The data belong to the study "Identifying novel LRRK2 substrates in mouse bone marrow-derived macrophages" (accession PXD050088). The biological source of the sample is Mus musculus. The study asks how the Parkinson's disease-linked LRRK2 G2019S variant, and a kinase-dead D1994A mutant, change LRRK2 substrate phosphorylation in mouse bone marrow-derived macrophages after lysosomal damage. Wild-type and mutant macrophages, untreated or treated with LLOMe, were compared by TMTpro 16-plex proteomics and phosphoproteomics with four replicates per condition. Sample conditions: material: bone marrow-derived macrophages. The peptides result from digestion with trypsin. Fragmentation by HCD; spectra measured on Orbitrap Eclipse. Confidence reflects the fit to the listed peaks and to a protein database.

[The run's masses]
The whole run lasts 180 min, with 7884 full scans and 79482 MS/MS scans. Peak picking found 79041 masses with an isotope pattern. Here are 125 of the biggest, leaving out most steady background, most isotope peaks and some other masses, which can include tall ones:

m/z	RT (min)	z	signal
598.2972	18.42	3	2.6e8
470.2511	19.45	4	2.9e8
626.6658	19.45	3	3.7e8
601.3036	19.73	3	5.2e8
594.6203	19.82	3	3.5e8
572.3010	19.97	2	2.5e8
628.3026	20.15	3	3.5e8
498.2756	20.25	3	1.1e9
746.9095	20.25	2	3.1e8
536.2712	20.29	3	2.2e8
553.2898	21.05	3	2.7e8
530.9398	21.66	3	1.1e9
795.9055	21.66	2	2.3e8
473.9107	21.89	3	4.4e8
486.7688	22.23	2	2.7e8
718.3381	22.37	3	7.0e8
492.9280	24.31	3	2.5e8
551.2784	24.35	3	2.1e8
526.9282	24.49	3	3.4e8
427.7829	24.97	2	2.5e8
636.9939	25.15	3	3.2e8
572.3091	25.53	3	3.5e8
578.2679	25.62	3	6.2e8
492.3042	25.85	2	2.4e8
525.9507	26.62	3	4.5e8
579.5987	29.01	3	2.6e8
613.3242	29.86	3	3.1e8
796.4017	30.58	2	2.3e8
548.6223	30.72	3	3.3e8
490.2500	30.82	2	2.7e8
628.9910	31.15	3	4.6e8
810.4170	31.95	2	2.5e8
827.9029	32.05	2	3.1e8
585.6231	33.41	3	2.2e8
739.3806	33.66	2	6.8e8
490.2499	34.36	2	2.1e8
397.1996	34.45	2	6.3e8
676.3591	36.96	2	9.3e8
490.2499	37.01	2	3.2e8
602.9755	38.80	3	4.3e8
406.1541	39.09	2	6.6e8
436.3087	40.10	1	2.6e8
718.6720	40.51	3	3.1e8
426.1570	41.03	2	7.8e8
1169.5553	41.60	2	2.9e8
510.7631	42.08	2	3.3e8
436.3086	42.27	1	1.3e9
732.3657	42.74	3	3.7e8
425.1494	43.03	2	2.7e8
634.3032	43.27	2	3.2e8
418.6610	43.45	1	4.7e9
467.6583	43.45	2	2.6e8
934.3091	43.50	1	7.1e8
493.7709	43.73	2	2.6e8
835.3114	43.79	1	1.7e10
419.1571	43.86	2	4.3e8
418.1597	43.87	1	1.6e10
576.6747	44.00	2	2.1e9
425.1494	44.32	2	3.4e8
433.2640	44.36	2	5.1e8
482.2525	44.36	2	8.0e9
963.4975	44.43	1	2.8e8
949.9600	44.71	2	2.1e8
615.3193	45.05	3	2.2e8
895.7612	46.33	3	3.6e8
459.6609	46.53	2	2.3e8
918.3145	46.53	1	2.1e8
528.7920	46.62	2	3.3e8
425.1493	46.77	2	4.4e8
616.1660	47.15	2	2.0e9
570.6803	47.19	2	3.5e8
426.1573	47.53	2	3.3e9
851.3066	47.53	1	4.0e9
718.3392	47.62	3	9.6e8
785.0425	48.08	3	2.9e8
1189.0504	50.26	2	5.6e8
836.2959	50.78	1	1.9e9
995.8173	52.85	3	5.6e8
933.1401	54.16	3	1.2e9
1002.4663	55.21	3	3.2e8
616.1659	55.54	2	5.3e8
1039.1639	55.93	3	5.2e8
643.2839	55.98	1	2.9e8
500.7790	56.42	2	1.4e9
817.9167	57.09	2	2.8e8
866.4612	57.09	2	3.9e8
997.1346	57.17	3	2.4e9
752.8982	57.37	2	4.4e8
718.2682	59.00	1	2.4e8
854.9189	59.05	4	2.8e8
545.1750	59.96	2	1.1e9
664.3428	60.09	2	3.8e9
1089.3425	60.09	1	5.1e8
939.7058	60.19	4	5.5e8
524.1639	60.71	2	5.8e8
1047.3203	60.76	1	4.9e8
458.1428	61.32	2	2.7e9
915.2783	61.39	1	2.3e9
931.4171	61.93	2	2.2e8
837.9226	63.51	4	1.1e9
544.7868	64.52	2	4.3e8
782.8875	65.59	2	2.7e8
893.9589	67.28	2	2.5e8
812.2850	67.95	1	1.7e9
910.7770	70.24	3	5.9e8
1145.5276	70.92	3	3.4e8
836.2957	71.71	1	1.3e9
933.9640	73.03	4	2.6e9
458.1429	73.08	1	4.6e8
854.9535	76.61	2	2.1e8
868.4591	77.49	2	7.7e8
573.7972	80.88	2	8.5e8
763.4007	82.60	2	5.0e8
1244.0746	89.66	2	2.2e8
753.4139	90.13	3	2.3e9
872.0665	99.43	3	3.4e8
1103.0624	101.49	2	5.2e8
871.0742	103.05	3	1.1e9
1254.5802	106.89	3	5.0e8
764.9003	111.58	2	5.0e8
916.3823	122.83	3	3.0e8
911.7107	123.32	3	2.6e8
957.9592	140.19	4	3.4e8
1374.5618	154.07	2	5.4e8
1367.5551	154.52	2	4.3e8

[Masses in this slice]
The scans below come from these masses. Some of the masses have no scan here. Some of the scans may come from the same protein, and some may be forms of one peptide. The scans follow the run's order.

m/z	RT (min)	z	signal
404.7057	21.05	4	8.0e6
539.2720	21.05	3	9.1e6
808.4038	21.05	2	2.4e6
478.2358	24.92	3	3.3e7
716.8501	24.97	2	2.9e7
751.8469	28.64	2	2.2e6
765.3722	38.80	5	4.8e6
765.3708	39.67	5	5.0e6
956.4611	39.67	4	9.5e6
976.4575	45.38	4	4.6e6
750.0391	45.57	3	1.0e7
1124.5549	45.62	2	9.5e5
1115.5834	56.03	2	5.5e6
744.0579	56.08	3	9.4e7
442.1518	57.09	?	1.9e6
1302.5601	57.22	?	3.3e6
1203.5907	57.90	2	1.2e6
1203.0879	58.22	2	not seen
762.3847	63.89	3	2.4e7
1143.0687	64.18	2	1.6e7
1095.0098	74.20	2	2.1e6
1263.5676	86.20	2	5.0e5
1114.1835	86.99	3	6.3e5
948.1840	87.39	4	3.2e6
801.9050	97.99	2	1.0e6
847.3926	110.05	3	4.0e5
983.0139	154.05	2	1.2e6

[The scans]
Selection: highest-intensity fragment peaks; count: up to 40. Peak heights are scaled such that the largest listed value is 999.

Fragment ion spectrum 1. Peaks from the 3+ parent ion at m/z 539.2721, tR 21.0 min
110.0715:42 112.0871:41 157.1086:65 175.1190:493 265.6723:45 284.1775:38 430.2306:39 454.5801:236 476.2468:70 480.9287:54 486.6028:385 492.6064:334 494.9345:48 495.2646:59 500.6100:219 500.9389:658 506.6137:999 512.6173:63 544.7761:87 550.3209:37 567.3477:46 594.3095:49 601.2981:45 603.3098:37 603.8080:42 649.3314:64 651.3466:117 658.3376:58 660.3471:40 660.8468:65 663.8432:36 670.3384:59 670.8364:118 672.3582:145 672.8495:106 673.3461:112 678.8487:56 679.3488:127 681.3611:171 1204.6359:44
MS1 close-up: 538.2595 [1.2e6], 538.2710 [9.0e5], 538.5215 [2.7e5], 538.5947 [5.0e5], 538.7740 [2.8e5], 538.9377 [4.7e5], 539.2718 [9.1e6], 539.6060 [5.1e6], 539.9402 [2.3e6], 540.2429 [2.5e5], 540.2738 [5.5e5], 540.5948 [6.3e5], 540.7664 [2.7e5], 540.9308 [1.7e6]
Identified fragments:
175.1190,y1 +R
567.3477,y4 +HVR
284.1775,y4++
430.2306,y6++ +YE
157.1086,y1-H2O
550.3209,y4-NH3
265.6723,b2-H3PO4++
476.2468,b5-H3PO4++
544.7761,b6-H3PO4++
594.3095,b7-H3PO4++
672.3582,b8-H3PO4++
506.6137,p-H3PO4+++
110.0715,Imm-H
112.0871,Imm-R-NH3
Matches:
#1 (+304.21)-S(+79.97)REYEHVRR (very high)

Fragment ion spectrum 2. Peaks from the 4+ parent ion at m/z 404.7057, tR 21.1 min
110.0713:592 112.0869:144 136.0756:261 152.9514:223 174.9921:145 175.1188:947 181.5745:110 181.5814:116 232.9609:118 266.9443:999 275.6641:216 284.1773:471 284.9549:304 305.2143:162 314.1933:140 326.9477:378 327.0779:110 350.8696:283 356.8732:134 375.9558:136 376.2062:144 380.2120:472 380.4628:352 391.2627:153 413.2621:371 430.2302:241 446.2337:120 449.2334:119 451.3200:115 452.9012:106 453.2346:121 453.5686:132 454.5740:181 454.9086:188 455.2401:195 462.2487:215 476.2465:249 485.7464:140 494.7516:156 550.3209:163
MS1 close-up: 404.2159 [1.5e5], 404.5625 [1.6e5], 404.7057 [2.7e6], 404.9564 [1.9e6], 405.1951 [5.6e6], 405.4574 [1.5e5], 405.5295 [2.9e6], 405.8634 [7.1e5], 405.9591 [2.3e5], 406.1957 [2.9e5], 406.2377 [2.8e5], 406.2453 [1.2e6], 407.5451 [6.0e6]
Same neutral mass as scan 1, in a different charge state and at about the same time. Shared peaks include scan 1's y1, y4++ and y6++.
Identified fragments:
175.1188,y1 +R
284.1773,y4++ +HVR
430.2302,y6++ +YE
494.7516,y7++ +E
314.1933,y2-NH3
413.2621,y3-NH3
550.3209,y4-NH3
275.6641,y4-NH3++
485.7464,y7-H2O++
476.2465,b5-H3PO4++
380.2120,p-H3PO4++++
110.0713,Imm-H
112.0869,Imm-R-NH3
136.0756,Imm-Y
305.2143,tag ion
380.4628,p-H3PO4++++ 13C
Matches:
#1 (+304.21)-S(+79.97)REYEHVRR (very high)

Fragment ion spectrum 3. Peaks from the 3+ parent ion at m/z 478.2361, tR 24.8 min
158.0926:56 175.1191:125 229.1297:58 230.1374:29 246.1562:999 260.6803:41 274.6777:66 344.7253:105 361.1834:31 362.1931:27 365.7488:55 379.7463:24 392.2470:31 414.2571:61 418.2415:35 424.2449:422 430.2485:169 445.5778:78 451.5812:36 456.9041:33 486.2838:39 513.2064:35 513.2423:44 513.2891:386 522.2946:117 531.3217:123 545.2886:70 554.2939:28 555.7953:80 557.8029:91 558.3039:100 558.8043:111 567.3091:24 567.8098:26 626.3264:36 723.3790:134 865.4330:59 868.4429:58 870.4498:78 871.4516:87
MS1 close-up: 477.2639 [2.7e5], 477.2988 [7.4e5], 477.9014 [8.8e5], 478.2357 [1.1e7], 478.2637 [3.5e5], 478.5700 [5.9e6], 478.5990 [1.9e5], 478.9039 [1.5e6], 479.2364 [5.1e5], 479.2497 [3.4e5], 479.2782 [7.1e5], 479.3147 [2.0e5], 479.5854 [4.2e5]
Identified fragments:
175.1191,y1 +R
246.1562,y2 +A
361.1834,y3 +D
392.2470,b1 +(+304.21)-S
274.6777,b2++ +R
379.7463,b4++ +PL
158.0926,y1-NH3
229.1297,y2-NH3
531.3217,b2-NH3
414.2571,b5-H3PO4++
545.2886,b7-H3PO4++
445.5778,p-H3PO4+++
456.9041,p-CH4SO+++
Matches:
#1 (+304.21)-SRPLS(+79.97)M(+15.99)DAR (very high)

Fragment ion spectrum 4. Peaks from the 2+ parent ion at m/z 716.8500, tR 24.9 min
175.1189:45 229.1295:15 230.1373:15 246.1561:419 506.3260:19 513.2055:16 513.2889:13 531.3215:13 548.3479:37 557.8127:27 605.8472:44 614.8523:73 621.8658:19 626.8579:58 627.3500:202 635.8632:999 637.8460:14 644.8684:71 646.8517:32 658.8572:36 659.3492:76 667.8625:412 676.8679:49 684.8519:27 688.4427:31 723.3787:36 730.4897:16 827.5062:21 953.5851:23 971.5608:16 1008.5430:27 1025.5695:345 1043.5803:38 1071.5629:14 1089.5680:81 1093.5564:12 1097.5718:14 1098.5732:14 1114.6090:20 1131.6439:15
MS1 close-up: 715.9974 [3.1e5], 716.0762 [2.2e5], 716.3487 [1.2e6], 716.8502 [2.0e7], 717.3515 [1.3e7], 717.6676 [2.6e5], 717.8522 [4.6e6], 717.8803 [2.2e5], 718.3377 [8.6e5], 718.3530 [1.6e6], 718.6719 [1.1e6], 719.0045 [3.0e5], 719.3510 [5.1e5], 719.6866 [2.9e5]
Identified fragments:
175.1189,y1 +R
246.1561,y2 +A
548.3479,b2 +(+304.21)-SR
229.1295,y2-NH3
531.3215,b2-NH3
827.5062,b5-H3PO4
1089.5680,b7-H3PO4
667.8625,p-H3PO4++
684.8519,p-CH4SO++
Matches:
#1 (+304.21)-SRPLS(+79.97)M(+15.99)DAR (very high)

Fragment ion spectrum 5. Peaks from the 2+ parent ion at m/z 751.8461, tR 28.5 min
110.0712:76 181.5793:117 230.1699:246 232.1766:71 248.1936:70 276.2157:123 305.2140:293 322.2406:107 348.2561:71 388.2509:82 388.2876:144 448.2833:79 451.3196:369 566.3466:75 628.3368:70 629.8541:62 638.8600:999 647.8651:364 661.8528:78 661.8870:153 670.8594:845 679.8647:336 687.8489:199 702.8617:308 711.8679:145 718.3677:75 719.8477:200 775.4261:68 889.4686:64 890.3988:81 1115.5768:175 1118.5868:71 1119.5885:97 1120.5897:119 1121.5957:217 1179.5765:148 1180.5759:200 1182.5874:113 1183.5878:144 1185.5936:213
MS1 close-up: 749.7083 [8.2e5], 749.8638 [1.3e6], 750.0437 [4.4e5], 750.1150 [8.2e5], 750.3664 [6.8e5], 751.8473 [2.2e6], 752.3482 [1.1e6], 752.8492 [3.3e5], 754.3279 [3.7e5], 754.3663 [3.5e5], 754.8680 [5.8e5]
Identified fragments:
451.3196,y1 +K(+304.21)
566.3466,y2 +D
702.8617,p-H3PO4++
719.8477,p-CH4SO++
305.2140,tag ion
Matches:
#1 (+304.21)-M(+15.99)NGS(+79.97)M(+15.99)DK(+304.21) (high)

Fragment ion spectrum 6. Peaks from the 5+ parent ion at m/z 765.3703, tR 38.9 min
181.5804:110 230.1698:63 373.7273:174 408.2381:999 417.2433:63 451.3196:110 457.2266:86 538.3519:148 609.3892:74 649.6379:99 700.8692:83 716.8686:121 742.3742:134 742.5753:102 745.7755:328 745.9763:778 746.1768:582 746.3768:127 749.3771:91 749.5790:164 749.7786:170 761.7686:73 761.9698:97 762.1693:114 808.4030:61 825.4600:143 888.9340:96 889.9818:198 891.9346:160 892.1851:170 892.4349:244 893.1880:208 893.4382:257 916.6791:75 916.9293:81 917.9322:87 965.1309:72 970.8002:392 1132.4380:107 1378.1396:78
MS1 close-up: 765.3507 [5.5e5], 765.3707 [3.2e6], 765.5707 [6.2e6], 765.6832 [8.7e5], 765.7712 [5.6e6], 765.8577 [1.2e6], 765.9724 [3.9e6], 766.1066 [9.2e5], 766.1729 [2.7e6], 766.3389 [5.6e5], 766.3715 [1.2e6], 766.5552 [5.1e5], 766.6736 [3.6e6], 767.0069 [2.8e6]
Identified fragments:
451.3196,y1 +K(+304.21)
538.3519,y2 +S
609.3892,y3 +A
825.4600,y13++
889.9818,y14++ +E
808.4030,y19+++
970.8002,y24+++
373.7273,b4++
457.2266,b5++ +S(+79.97)
408.2381,b5-H3PO4++
745.7755,p-H3PO4^5
761.7686,p-H2O^5
761.9698,p-NH3^5
745.9763,p-H3PO4^5 13C
746.1768,p-H3PO4^5 13C2
746.3768,p-H3PO4^5 13C3
762.1693,p-NH3^5 13C
Matches:
#1 (+304.21)-GLRDS(+79.97)PSSSEDREEDEPSSRPVTSQTASK(+304.21) (high)

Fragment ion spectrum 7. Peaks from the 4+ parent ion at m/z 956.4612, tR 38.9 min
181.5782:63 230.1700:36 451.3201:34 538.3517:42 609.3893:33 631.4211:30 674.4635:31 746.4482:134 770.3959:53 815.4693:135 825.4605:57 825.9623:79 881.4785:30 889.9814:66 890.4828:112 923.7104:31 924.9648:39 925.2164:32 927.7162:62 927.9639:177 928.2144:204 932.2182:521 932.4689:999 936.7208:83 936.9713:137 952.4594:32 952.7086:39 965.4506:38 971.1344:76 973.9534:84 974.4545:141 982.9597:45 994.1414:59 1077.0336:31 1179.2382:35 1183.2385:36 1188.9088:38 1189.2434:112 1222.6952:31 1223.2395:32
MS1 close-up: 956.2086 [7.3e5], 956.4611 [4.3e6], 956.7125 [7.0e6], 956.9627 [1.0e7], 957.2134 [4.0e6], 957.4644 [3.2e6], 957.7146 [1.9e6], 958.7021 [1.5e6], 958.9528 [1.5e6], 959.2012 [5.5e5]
The same neutral mass as scan 6, in a different charge state and at about the same time. Recurring here: that scan's y1, y2, y3, y13++ and y14++.
Identified fragments:
451.3201,y1 +K(+304.21)
538.3517,y2 +S
609.3893,y3 +A
1222.6952,y9
825.4605,y13++
889.9814,y14++ +E
631.4211,b3 +(+304.21)-GLR
746.4482,b4 +D
815.4693,b5-H3PO4
973.9534,b15-H3PO4++
825.9623,y13++ 13C
890.4828,y14++ 13C
974.4545,b15-H3PO4++ 13C
Matches:
#1 (+304.21)-GLRDS(+79.97)PSSSEDREEDEPSSRPVTSQTASK(+304.21) (moderate)
#2 (+304.21)-GLRDSPSS(+79.97)SEDREEDEPSSRPVTSQTASK(+304.21) (very low)
#3 (+304.21)-GLRDSPS(+79.97)SSEDREEDEPSSRPVTSQTASK(+304.21) (very low)

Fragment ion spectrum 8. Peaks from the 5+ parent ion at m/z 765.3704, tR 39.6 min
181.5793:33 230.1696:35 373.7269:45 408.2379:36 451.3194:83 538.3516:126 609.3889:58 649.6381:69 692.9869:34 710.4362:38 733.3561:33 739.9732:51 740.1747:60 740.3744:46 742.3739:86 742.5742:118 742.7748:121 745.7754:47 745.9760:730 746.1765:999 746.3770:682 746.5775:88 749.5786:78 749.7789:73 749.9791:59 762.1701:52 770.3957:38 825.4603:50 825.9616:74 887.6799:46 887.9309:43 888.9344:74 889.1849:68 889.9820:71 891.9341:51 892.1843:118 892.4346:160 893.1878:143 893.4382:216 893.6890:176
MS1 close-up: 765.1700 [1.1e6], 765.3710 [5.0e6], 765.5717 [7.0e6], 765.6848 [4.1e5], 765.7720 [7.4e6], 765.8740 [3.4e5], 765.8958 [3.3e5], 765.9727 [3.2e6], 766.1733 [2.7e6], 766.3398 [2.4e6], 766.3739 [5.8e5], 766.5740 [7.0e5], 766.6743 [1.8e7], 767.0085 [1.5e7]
Same precursor as scan 6. Recurring here: that scan's b4++, y1, y2, y3, y13++ and y14++.
Identified fragments:
451.3194,y1 +K(+304.21)
538.3516,y2 +S
609.3889,y3 +A
710.4362,y4 +T
825.4603,y13++
889.9820,y14++ +E
373.7269,b4++
408.2379,b5-H3PO4++
745.7754,p-H3PO4^5
825.9616,y13++ 13C
Matches:
#1 (+304.21)-GLRDS(+79.97)PSSSEDREEDEPSSRPVTSQTASK(+304.21) (moderate)

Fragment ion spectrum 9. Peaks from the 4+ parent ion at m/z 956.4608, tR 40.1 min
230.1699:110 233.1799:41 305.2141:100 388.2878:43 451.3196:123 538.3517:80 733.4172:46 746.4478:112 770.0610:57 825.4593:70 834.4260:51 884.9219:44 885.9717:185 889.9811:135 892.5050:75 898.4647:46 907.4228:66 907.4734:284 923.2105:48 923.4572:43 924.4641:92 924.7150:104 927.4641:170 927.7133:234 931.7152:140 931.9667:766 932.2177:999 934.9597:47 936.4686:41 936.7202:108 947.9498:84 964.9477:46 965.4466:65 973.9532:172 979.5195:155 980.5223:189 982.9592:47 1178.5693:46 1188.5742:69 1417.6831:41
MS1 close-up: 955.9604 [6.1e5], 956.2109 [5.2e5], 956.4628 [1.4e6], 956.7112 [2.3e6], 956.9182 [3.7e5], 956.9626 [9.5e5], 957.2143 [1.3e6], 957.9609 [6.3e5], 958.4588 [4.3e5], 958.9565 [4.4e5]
Same neutral mass as scan 6, in a different charge state. Shared peaks include scan 6's y1, y2, y13++ and y14++.
Identified fragments:
451.3196,y1 +K(+304.21)
538.3517,y2 +S
733.4172,y11++
825.4593,y13++ +PS
889.9811,y14++ +E
770.0610,y18+++
746.4478,b4
1417.6831,b11-H3PO4
973.9532,b15-H3PO4++
931.9667,p-H3PO4++++
305.2141,tag ion
932.2177,p-H3PO4++++ 13C
Matches:
#1 (+304.21)-GLRDS(+79.97)PSSSEDREEDEPSSRPVTSQTASK(+304.21) (moderate)
#2 (+304.21)-GLRDSPS(+79.97)SSEDREEDEPSSRPVTSQTASK(+304.21) (very low)
#3 (+304.21)-GLRDSPSS(+79.97)SEDREEDEPSSRPVTSQTASK(+304.21) (very low)
#4 (+304.21)-GLRDSPSSS(+79.97)EDREEDEPSSRPVTSQTASK(+304.21) (very low)

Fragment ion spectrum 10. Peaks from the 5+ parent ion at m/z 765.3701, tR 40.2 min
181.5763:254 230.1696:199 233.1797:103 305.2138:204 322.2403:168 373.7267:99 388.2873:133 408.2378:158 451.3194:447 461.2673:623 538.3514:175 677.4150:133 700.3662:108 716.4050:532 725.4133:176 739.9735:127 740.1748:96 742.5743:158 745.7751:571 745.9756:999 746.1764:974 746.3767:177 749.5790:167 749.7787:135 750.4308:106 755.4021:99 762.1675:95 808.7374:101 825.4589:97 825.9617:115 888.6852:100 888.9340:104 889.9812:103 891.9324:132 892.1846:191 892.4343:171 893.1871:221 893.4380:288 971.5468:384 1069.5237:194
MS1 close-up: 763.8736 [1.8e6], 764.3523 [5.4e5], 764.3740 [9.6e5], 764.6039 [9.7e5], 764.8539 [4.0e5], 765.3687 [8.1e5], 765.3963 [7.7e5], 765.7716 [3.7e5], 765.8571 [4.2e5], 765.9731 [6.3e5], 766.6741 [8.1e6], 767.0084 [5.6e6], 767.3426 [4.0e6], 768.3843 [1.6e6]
The same precursor as scan 6. Shared peaks include scan 6's b4++, y1, y2, y13++ and y14++.
Identified fragments:
451.3194,y1 +K(+304.21)
538.3514,y2 +S
825.4589,y13++
889.9812,y14++ +E
373.7267,b4++
408.2378,b5-H3PO4++
745.7751,p-H3PO4^5
305.2138,tag ion
745.9756,p-H3PO4^5 13C
746.1764,p-H3PO4^5 13C2
746.3767,p-H3PO4^5 13C3
825.9617,y13++ 13C
Matches:
#1 (+304.21)-GLRDS(+79.97)PSSSEDREEDEPSSRPVTSQTASK(+304.21) (low)

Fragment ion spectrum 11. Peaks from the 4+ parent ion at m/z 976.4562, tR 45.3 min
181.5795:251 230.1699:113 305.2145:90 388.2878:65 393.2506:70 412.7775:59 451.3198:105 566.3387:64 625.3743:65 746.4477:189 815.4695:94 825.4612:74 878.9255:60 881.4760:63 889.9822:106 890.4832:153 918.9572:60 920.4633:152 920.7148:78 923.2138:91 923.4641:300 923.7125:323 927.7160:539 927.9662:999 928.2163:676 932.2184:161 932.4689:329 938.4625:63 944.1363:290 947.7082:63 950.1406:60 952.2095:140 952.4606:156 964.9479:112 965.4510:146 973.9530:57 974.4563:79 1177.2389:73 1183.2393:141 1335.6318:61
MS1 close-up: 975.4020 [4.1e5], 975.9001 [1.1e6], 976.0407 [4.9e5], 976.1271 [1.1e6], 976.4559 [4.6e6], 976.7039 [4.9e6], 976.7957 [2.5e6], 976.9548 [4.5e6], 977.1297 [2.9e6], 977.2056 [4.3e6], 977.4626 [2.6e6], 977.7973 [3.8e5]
Identified fragments:
451.3198,y1 +K(+304.21)
825.4612,y13++
889.9822,y14++ +E
746.4477,b4
881.4760,y14-NH3++
815.4695,b5-H3PO4
305.2145,tag ion
890.4832,y14++ 13C
Matches:
#1 (+304.21)-GLRDS(+79.97)PS(+79.97)SSEDREEDEPSSRPVTSQTASK(+304.21) (very low)
#2 (+304.21)-GLRDS(+79.97)PSS(+79.97)SEDREEDEPSSRPVTSQTASK(+304.21) (very low)
#3 (+304.21)-GLRDS(+79.97)PSSS(+79.97)EDREEDEPSSRPVTSQTASK(+304.21) (very low)
#4 (+304.21)-GLRDS(+79.97)PSSSEDREEDEPSSRPVTSQTAS(+79.97)K(+304.21) (very low)

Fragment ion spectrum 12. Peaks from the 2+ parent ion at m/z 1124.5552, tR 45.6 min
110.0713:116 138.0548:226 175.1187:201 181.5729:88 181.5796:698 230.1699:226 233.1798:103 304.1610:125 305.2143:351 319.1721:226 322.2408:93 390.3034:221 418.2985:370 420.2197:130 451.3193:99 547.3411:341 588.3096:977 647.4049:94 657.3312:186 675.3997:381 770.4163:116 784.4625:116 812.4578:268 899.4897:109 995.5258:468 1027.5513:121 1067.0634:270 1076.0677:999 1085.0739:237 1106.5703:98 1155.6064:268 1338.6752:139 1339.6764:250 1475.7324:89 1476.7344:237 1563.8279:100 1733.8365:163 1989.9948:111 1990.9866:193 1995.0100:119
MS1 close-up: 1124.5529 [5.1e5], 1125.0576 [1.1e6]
Identified fragments:
175.1187,y1 +R
319.1721,y3 +SG
420.2197,y4 +T
588.3096,y6 +PA
418.2985,b1 +(+304.21)-L
547.3411,b2 +E
675.3997,b3 +Q
812.4578,b4 +H
899.4897,b5 +S
1027.5513,b6 +Q
1155.6064,b7 +Q
657.3312,y7-H3PO4
770.4163,y8-H3PO4
995.5258,y10-H3PO4
1338.6752,y13-H3PO4
1475.7324,y14-H3PO4
390.3034,a1
647.4049,a3
784.4625,a4
110.0713,Imm-H
305.2143,tag ion
Matches:
#1 (+304.21)-LEQHSQQPQLS(+79.97)PATSGR (very high)

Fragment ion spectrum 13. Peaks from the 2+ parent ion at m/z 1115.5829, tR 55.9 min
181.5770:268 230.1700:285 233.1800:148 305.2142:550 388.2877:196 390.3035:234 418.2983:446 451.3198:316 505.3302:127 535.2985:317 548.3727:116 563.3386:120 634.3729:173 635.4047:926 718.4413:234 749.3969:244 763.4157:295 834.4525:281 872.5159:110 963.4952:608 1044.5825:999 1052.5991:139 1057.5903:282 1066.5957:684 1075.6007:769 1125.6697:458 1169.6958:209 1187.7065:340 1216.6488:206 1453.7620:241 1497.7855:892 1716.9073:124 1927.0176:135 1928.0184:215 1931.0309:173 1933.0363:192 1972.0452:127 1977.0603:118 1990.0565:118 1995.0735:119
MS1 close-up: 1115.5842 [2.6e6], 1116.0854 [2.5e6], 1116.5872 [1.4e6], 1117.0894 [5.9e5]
Identified fragments:
451.3198,y1 +K(+304.21)
635.4047,y3 +PS
418.2983,b1 +(+304.21)-L
505.3302,b2 +S
634.3729,b3 +E
763.4157,b4 +E
834.4525,b5 +A
963.4952,b6 +E
1216.6488,b8 +PR
718.4413,y4-H3PO4
1169.6958,y8-H3PO4
1497.7855,b11-H3PO4
749.3969,b11-H3PO4++
390.3035,a1
1066.5957,p-H3PO4++
305.2142,tag ion
Matches:
#1 (+304.21)-LSEEAEPRPTT(+79.97)PSK(+304.21) (very high)

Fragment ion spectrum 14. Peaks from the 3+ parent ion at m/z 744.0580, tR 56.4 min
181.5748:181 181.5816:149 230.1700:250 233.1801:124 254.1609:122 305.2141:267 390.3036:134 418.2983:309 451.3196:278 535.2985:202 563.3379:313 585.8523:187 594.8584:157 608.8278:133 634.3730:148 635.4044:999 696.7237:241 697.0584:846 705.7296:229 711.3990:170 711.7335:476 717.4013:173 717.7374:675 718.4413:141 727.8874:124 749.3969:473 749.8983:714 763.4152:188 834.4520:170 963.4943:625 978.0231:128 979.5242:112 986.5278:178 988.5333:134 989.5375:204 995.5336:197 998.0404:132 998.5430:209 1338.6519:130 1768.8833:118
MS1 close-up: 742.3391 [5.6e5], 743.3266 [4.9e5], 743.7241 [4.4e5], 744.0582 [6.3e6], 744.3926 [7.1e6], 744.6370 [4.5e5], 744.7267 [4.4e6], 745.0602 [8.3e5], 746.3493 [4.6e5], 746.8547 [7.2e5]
Same neutral mass as scan 13, at another charge and at about the same time. The peaks in common include that scan's b1, b3, b4, b5, b6, y1 and y3.
Identified fragments:
451.3196,y1 +K(+304.21)
635.4044,y3 +PS
418.2983,b1 +(+304.21)-L
634.3730,b3 +SE
763.4152,b4 +E
834.4520,b5 +A
963.4943,b6 +E
608.8278,b8++ +PR
718.4413,y4-H3PO4
749.3969,b11-H3PO4++
390.3036,a1
711.3990,p-H3PO4+++
254.1609,internal PR
305.2141,tag ion
749.8983,b11-H3PO4++ 13C
Matches:
#1 (+304.21)-LSEEAEPRPTT(+79.97)PSK(+304.21) (very high)

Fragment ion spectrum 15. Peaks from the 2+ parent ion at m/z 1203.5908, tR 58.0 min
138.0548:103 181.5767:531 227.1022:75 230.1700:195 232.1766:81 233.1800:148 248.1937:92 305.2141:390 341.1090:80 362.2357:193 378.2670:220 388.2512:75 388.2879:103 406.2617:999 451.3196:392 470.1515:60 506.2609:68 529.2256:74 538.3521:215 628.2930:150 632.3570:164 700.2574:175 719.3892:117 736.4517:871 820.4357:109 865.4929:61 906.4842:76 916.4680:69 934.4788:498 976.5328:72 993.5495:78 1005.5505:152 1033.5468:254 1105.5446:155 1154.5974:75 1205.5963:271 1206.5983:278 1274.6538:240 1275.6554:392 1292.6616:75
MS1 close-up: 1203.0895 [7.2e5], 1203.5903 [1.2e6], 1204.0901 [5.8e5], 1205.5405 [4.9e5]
Identified fragments:
451.3196,y1 +K(+304.21)
538.3521,y2 +S
736.4517,y4 +PT
865.4929,y5 +E
993.5495,y6 +Q
406.2617,b1 +(+304.21)-T
632.3570,b3 +PE
719.3892,b4 +S
820.4357,b5 +T
934.4788,b6 +N
1033.5468,b7 +V
976.5328,y6-NH3
1274.6538,y9-H3PO4
916.4680,b6-H2O
378.2670,a1
906.4842,a6
1005.5505,a7
227.1022,internal PE
529.2256,internal PESTN
628.2930,internal PESTNV
305.2141,tag ion
1275.6554,y9-H3PO4 13C
Matches:
#1 (+304.21)-TPESTNVPS(+79.97)DQEPTSK(+304.21) via the M+1 peak (very high)

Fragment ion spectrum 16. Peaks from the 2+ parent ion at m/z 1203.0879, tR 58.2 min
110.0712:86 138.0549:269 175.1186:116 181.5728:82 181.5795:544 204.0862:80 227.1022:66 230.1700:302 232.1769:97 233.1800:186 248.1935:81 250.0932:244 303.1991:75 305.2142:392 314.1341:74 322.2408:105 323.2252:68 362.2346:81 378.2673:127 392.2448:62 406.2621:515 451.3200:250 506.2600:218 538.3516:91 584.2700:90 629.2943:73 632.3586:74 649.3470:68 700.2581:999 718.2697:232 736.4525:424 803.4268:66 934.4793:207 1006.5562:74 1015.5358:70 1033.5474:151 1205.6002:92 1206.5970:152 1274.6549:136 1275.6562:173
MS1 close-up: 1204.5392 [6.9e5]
Identified fragments:
451.3200,y1 +K(+304.21)
538.3516,y2 +S
736.4525,y4 +PT
406.2621,b1 +(+304.21)-T
632.3586,b3 +PE
934.4793,b6 +STN
1033.5474,b7 +V
629.2943,y8-H2O++
1274.6549,y9-H3PO4
1015.5358,b7-H2O
378.2673,a1
314.1341,internal PES
305.2142,tag ion
1275.6562,y9-H3PO4 13C
Matches:
#1 (+304.21)-TPESTNVPS(+79.97)DQEPTSK(+304.21) (high)

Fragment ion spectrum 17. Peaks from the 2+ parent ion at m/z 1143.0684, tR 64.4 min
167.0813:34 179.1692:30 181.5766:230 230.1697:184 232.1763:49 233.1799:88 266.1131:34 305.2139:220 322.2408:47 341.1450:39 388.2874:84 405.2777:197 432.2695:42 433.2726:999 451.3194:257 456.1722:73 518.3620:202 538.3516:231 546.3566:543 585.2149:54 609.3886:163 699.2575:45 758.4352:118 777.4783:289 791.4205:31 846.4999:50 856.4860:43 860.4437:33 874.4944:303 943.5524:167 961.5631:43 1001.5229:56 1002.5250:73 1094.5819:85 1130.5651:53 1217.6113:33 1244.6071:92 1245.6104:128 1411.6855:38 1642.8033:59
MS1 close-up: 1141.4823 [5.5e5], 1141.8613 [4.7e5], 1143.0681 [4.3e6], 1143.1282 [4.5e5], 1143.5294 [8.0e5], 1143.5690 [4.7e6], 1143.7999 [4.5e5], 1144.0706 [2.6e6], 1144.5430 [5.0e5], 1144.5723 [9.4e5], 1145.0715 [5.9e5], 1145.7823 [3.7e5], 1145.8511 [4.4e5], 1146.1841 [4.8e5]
Identified fragments:
451.3194,y1 +K(+304.21)
538.3516,y2 +S
609.3886,y3 +A
777.4783,y5 +PA
433.2726,b1 +(+304.21)-Q
546.3566,b2 +I
758.4352,b4 +PD
1001.5229,b6 +QD
1130.5651,b7 +E
1244.6071,b8 +N
846.4999,y6-H3PO4
943.5524,y7-H3PO4
405.2777,a1
518.3620,a2
341.1450,internal PDQ
456.1722,internal PDQD
585.2149,internal PDQDE
699.2575,internal PDQDEN
305.2139,tag ion
1245.6104,b8 13C
Matches:
#1 (+304.21)-QIPDQDENPS(+79.97)PAASK(+304.21) (very high)

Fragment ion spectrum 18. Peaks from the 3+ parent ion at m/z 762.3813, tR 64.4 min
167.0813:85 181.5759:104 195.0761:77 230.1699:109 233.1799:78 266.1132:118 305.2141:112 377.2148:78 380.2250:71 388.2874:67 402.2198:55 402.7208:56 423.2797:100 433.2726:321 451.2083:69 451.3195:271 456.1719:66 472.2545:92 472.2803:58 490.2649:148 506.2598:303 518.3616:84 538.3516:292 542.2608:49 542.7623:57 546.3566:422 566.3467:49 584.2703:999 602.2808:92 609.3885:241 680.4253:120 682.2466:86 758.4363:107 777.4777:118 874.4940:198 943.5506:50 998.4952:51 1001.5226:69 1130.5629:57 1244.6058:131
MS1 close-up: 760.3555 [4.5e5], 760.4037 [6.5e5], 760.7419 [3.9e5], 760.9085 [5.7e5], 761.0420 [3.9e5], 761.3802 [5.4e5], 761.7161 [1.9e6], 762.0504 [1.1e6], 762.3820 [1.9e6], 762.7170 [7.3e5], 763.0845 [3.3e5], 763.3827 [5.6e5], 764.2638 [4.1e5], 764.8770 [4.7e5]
Same neutral mass as scan 17, at another charge and at about the same time. Shared peaks include that scan's b4, b6, b7, b8, y1, y2, y3 and y5.
Identified fragments:
451.3195,y1 +K(+304.21)
538.3516,y2 +S
609.3885,y3 +A
680.4253,y4 +A
777.4777,y5 +P
433.2726,b1 +(+304.21)-Q
546.3566,b2 +I
758.4363,b4 +PD
1001.5226,b6 +QD
1130.5629,b7 +E
1244.6058,b8 +N
943.5506,y7-H3PO4
472.2803,y7-H3PO4++
518.3616,a2
456.1719,internal PDQD
305.2141,tag ion
Matches:
#1 (+304.21)-QIPDQDENPS(+79.97)PAASK(+304.21) (very high)

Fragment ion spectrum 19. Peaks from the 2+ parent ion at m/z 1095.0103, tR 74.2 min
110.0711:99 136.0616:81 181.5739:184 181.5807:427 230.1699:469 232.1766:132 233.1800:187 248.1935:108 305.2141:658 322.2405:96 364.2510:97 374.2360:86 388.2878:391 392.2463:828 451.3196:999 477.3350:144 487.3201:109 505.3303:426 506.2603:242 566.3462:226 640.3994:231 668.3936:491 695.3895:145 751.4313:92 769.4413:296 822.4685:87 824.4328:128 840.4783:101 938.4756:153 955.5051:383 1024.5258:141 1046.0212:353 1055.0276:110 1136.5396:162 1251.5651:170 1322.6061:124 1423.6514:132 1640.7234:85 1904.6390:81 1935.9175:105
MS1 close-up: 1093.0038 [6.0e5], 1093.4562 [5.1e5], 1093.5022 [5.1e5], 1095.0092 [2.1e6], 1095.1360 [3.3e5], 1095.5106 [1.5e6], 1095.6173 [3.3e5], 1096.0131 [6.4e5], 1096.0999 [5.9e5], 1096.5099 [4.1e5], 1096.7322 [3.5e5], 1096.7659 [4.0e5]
Identified fragments:
451.3196,y1 +K(+304.21)
566.3462,y2 +D
695.3895,y3 +E
824.4328,y4 +E
938.4756,y5 +N
392.2463,b1 +(+304.21)-S
505.3303,b2 +L
668.3936,b3 +Y
769.4413,b4 +T
840.4783,b5 +A
955.5051,b6 +D
1136.5396,y7-H3PO4
1322.6061,y9-H3PO4
1423.6514,y10-H3PO4
487.3201,b2-H2O
751.4313,b4-H2O
822.4685,b5-H2O
1024.5258,b7-H3PO4
1640.7234,b12-H3PO4
364.2510,a1
477.3350,a2
640.3994,a3
1046.0212,p-H3PO4++
305.2141,tag ion
Matches:
#1 (+304.21)-SLYTADS(+79.97)ENEEDK(+304.21) (very high)

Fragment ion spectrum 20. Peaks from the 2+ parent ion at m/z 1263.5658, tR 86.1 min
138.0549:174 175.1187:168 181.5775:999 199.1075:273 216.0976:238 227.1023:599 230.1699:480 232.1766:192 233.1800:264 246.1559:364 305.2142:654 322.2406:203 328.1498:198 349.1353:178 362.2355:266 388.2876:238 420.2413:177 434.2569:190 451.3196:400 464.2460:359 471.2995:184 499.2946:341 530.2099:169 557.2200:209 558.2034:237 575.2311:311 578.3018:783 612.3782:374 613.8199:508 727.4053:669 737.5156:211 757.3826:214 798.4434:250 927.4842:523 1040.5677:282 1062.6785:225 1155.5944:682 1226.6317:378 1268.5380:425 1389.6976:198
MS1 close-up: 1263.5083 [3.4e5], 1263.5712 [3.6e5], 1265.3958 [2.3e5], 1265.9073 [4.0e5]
Identified fragments:
349.1353,y3 +TND
575.2311,y5 +PE
362.2355,b1 +(+304.21)-G
499.2946,b2 +H
612.3782,b3 +L
727.4053,b4 +D
798.4434,b5 +A
927.4842,b6 +E
1040.5677,b7 +L
1155.5944,b8 +D
1226.6317,b9 +A
1389.6976,b10 +Y
557.2200,y5-H2O
558.2034,y5-NH3
471.2995,a2
328.1498,internal PET
305.2142,tag ion
Matches:
#1 (+304.21)-GHLDAELDAYM(+15.99)AQTDPETND (very high)

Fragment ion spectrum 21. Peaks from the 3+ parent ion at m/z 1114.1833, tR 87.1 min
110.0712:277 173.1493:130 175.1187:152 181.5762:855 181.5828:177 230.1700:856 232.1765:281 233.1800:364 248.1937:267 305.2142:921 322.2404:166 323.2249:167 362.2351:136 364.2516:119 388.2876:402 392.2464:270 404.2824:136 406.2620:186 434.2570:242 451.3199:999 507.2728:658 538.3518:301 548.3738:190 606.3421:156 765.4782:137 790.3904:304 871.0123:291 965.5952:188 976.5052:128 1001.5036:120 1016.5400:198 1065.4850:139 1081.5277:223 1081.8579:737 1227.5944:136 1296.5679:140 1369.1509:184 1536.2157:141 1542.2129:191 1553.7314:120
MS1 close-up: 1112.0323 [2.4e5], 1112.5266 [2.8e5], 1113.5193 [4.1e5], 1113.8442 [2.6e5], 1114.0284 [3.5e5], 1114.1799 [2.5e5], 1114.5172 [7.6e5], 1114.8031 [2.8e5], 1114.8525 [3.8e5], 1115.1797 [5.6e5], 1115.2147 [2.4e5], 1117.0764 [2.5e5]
Identified fragments:
451.3199,y1 +K(+304.21)
538.3518,y2 +S
765.4782,y4 +NL
965.5952,y6 +SI
976.5052,y14++
392.2464,b1 +(+304.21)-S
507.2728,b2 +D
606.3421,b3 +V
790.3904,b5-H3PO4
1296.5679,b20-H3PO4++
364.2516,a1
1081.5277,p-H3PO4+++
305.2142,tag ion
1081.8579,p-H3PO4+++ 13C
Matches:
#1 (+304.21)-SDVS(+79.97)DQEEDEESERC(+57.02)PVSINLSK(+304.21) (high)

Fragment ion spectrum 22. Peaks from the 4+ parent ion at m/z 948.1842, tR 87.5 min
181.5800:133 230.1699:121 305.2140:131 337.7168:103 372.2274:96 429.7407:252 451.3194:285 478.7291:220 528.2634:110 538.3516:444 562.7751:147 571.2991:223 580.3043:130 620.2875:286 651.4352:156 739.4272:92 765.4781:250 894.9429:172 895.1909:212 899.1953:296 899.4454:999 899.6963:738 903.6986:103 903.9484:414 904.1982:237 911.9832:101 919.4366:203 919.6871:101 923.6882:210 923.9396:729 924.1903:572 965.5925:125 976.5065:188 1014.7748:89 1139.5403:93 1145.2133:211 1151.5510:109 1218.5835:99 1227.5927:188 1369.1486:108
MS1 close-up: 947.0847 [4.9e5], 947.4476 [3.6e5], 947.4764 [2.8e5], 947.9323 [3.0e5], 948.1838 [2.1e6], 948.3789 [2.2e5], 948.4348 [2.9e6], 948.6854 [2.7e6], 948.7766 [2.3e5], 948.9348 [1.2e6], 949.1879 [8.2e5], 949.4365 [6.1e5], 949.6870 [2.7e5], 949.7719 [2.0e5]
Against scan 21, this peptide measures about 449.18 Da heavier. Recurring here: that scan's y1, y2, y4, y6 and y14++.
Identified fragments:
451.3194,y1 +K(+304.21)
538.3516,y2 +S
651.4352,y3 +L
765.4781,y4 +N
965.5925,y6 +SI
739.4272,y10++
911.9832,y13++ +ESE
976.5065,y14++ +E
337.7168,b3++ +(+304.21)-NVR
478.7291,b5++ +S(+79.97)D
528.2634,b6++ +V
1218.5835,y18-NH3++
372.2274,b4-H3PO4++
429.7407,b5-H3PO4++
562.7751,b7-H3PO4++
620.2875,b8-H3PO4++
923.6882,p-H3PO4++++
305.2140,tag ion
923.9396,p-H3PO4++++ 13C
924.1903,p-H3PO4++++ 13C2
Matches:
#1 (+304.21)-NVRS(+79.97)DVS(+79.97)DQEEDEESERC(+57.02)PVSINLSK(+304.21) (very high)

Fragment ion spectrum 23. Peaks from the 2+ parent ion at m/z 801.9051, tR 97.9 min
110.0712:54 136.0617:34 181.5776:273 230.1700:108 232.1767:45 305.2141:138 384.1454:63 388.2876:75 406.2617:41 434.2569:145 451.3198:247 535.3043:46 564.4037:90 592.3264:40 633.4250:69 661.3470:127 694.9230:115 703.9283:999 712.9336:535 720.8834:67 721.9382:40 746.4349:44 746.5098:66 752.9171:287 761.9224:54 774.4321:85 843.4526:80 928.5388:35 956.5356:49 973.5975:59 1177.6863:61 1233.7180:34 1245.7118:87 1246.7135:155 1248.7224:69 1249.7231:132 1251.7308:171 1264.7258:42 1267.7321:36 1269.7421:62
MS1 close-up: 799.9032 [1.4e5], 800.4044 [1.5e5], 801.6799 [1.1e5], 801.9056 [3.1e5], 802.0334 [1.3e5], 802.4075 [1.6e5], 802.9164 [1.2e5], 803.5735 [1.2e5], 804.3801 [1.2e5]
Identified fragments:
451.3198,y1 +K(+304.21)
564.4037,y2 +L
434.2569,b1 +(+304.21)-E
535.3043,b2 +T
592.3264,b3 +G
633.4250,y3-H3PO4
746.5098,y4-H3PO4
661.3470,b4-H3PO4
774.4321,b5-H3PO4
406.2617,a1
752.9171,p-H3PO4++
305.2141,tag ion
Matches:
#1 (+304.21)-ETGS(+79.97)LS(+79.97)LK(+304.21) (very high)

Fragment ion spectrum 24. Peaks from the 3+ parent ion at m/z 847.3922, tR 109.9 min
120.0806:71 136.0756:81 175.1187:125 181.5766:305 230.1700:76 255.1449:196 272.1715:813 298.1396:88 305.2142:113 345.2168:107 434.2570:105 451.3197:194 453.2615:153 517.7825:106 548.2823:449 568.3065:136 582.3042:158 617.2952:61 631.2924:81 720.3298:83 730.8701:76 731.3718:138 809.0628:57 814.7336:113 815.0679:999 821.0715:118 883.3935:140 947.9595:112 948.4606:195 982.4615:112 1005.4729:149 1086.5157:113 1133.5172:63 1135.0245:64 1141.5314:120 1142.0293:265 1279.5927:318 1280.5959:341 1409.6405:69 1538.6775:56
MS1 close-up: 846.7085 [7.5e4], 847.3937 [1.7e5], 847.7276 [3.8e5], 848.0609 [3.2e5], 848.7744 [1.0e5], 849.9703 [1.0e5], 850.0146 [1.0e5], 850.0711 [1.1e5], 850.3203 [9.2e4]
Identified fragments:
175.1187,y1 +R
272.1715,y2 +P
548.2823,y4 +FE
720.3298,y6 +GD
883.3935,y7 +Y
982.4615,y8 +V
1279.5927,y11 +PAE
434.2570,b1 +(+304.21)-E
345.2168,b3++ +VR
631.2924,b7++
255.1449,y2-NH3
453.2615,b5-H3PO4++
517.7825,b6-H3PO4++
582.3042,b7-H3PO4++
730.8701,b10-H3PO4++
947.9595,b14-H3PO4++
814.7336,p-H3PO4+++
298.1396,internal EPA
617.2952,internal PAEVYG
120.0806,Imm-F
136.0756,Imm-Y
305.2142,tag ion
948.4606,b14-H3PO4++ 13C
1280.5959,y11 13C
Matches:
#1 (+304.21)-EVRFS(+79.97)EEPAEVYGDFEPR (very high)

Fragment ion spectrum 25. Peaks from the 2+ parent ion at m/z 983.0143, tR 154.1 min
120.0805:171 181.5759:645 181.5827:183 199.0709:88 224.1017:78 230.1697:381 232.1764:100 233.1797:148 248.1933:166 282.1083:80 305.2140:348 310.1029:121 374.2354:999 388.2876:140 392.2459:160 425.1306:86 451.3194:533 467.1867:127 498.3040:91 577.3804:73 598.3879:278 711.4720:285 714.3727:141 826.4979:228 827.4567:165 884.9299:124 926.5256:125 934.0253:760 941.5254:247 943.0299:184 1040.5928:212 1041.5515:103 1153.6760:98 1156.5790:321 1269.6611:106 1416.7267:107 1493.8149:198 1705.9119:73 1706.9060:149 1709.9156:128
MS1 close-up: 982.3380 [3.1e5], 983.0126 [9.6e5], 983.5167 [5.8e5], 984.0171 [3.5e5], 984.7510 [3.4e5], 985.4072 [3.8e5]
Identified fragments:
451.3194,y1 +K(+304.21)
598.3879,y2 +F
711.4720,y3 +L
826.4979,y4 +D
941.5254,y5 +D
1040.5928,y6 +V
1153.6760,y7 +L
1493.8149,y10 +PNE
714.3727,b4-H3PO4
827.4567,b5-H3PO4
926.5256,b6-H3PO4
1041.5515,b7-H3PO4
1156.5790,b8-H3PO4
1269.6611,b9-H3PO4
1416.7267,b10-H3PO4
934.0253,p-H3PO4++
120.0805,Imm-F
305.2140,tag ion
Matches:
#1 (+304.21)-S(+79.97)PNELVDDLFK(+304.21) (very high)

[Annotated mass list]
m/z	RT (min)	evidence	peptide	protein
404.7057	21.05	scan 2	(+304.21)-S(+79.97)REYEHVRR	Stk10
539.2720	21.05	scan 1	(+304.21)-S(+79.97)REYEHVRR	Stk10
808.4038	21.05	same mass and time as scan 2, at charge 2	(+304.21)-S(+79.97)REYEHVRR	Stk10
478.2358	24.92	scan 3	(+304.21)-SRPLS(+79.97)M(+15.99)DAR	Stk10
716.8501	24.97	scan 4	(+304.21)-SRPLS(+79.97)M(+15.99)DAR	Stk10
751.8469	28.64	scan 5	(+304.21)-M(+15.99)NGS(+79.97)M(+15.99)DK(+304.21)	Lrrc8a
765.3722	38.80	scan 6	(+304.21)-GLRDS(+79.97)PSSSEDREEDEPSSRPVTSQTASK(+304.21)	Tor1aip1
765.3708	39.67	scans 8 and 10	(+304.21)-GLRDS(+79.97)PSSSEDREEDEPSSRPVTSQTASK(+304.21) (uncertain)	Tor1aip1, if the peptide is right
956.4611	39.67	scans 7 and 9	(+304.21)-GLRDS(+79.97)PSSSEDREEDEPSSRPVTSQTASK(+304.21) (site uncertain)	Tor1aip1
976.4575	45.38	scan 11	(+304.21)-GLRDS(+79.97)PS(+79.97)SSEDREEDEPSSRPVTSQTASK(+304.21) (only a guess)	Tor1aip1, if the peptide is right
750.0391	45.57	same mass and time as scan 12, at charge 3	(+304.21)-LEQHSQQPQLS(+79.97)PATSGR	Tor1aip1
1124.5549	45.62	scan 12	(+304.21)-LEQHSQQPQLS(+79.97)PATSGR	Tor1aip1
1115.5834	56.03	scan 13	(+304.21)-LSEEAEPRPTT(+79.97)PSK(+304.21)	Stk10
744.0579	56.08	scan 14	(+304.21)-LSEEAEPRPTT(+79.97)PSK(+304.21)	Stk10
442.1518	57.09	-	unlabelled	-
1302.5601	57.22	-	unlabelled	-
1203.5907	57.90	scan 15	(+304.21)-TPESTNVPS(+79.97)DQEPTSK(+304.21) via the M+1 peak	Pcm1
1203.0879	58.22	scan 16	(+304.21)-TPESTNVPS(+79.97)DQEPTSK(+304.21)	Pcm1
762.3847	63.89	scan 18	(+304.21)-QIPDQDENPS(+79.97)PAASK(+304.21)	Stk10
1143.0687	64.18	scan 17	(+304.21)-QIPDQDENPS(+79.97)PAASK(+304.21)	Stk10
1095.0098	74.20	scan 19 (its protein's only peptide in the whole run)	(+304.21)-SLYTADS(+79.97)ENEEDK(+304.21)	Kdm7a (rests on one peptide)
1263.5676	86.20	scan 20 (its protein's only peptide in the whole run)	(+304.21)-GHLDAELDAYM(+15.99)AQTDPETND	Chtop (rests on one peptide)
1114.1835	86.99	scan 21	(+304.21)-SDVS(+79.97)DQEEDEESERC(+57.02)PVSINLSK(+304.21)	Pcm1
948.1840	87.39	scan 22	(+304.21)-NVRS(+79.97)DVS(+79.97)DQEEDEESERC(+57.02)PVSINLSK(+304.21)	Pcm1
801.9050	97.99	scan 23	(+304.21)-ETGS(+79.97)LS(+79.97)LK(+304.21)	Stk10
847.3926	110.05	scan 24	(+304.21)-EVRFS(+79.97)EEPAEVYGDFEPR	Tor1aip1
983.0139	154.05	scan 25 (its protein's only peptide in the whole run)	(+304.21)-S(+79.97)PNELVDDLFK(+304.21)	Nsfl1c (rests on one peptide)

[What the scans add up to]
- Scans 1, 2, 3, 4, 13, 14, 17, 18 and 23: 5 peptides of Serine/threonine-protein kinase 10 (Stk10, O55098). These scans cover residues 20-28, 412-420, 428-442, 510-517 and 940-953 of its 966 residues.
- Scans 6, 7, 9, 12 and 24: 3 peptides of Torsin-1A-interacting protein 1 (Tor1aip1, Q921T2). These scans cover residues 56-73 and 130-175 of its 595 residues. Scans 8, 10 and 11 may belong here too.
- Scans 15, 16, 21 and 22: 3 peptides of Pericentriolar material 1 protein (Pcm1, Q9R0L6). These scans cover residues 1763-1788 and 1847-1862 of its 2025 residues.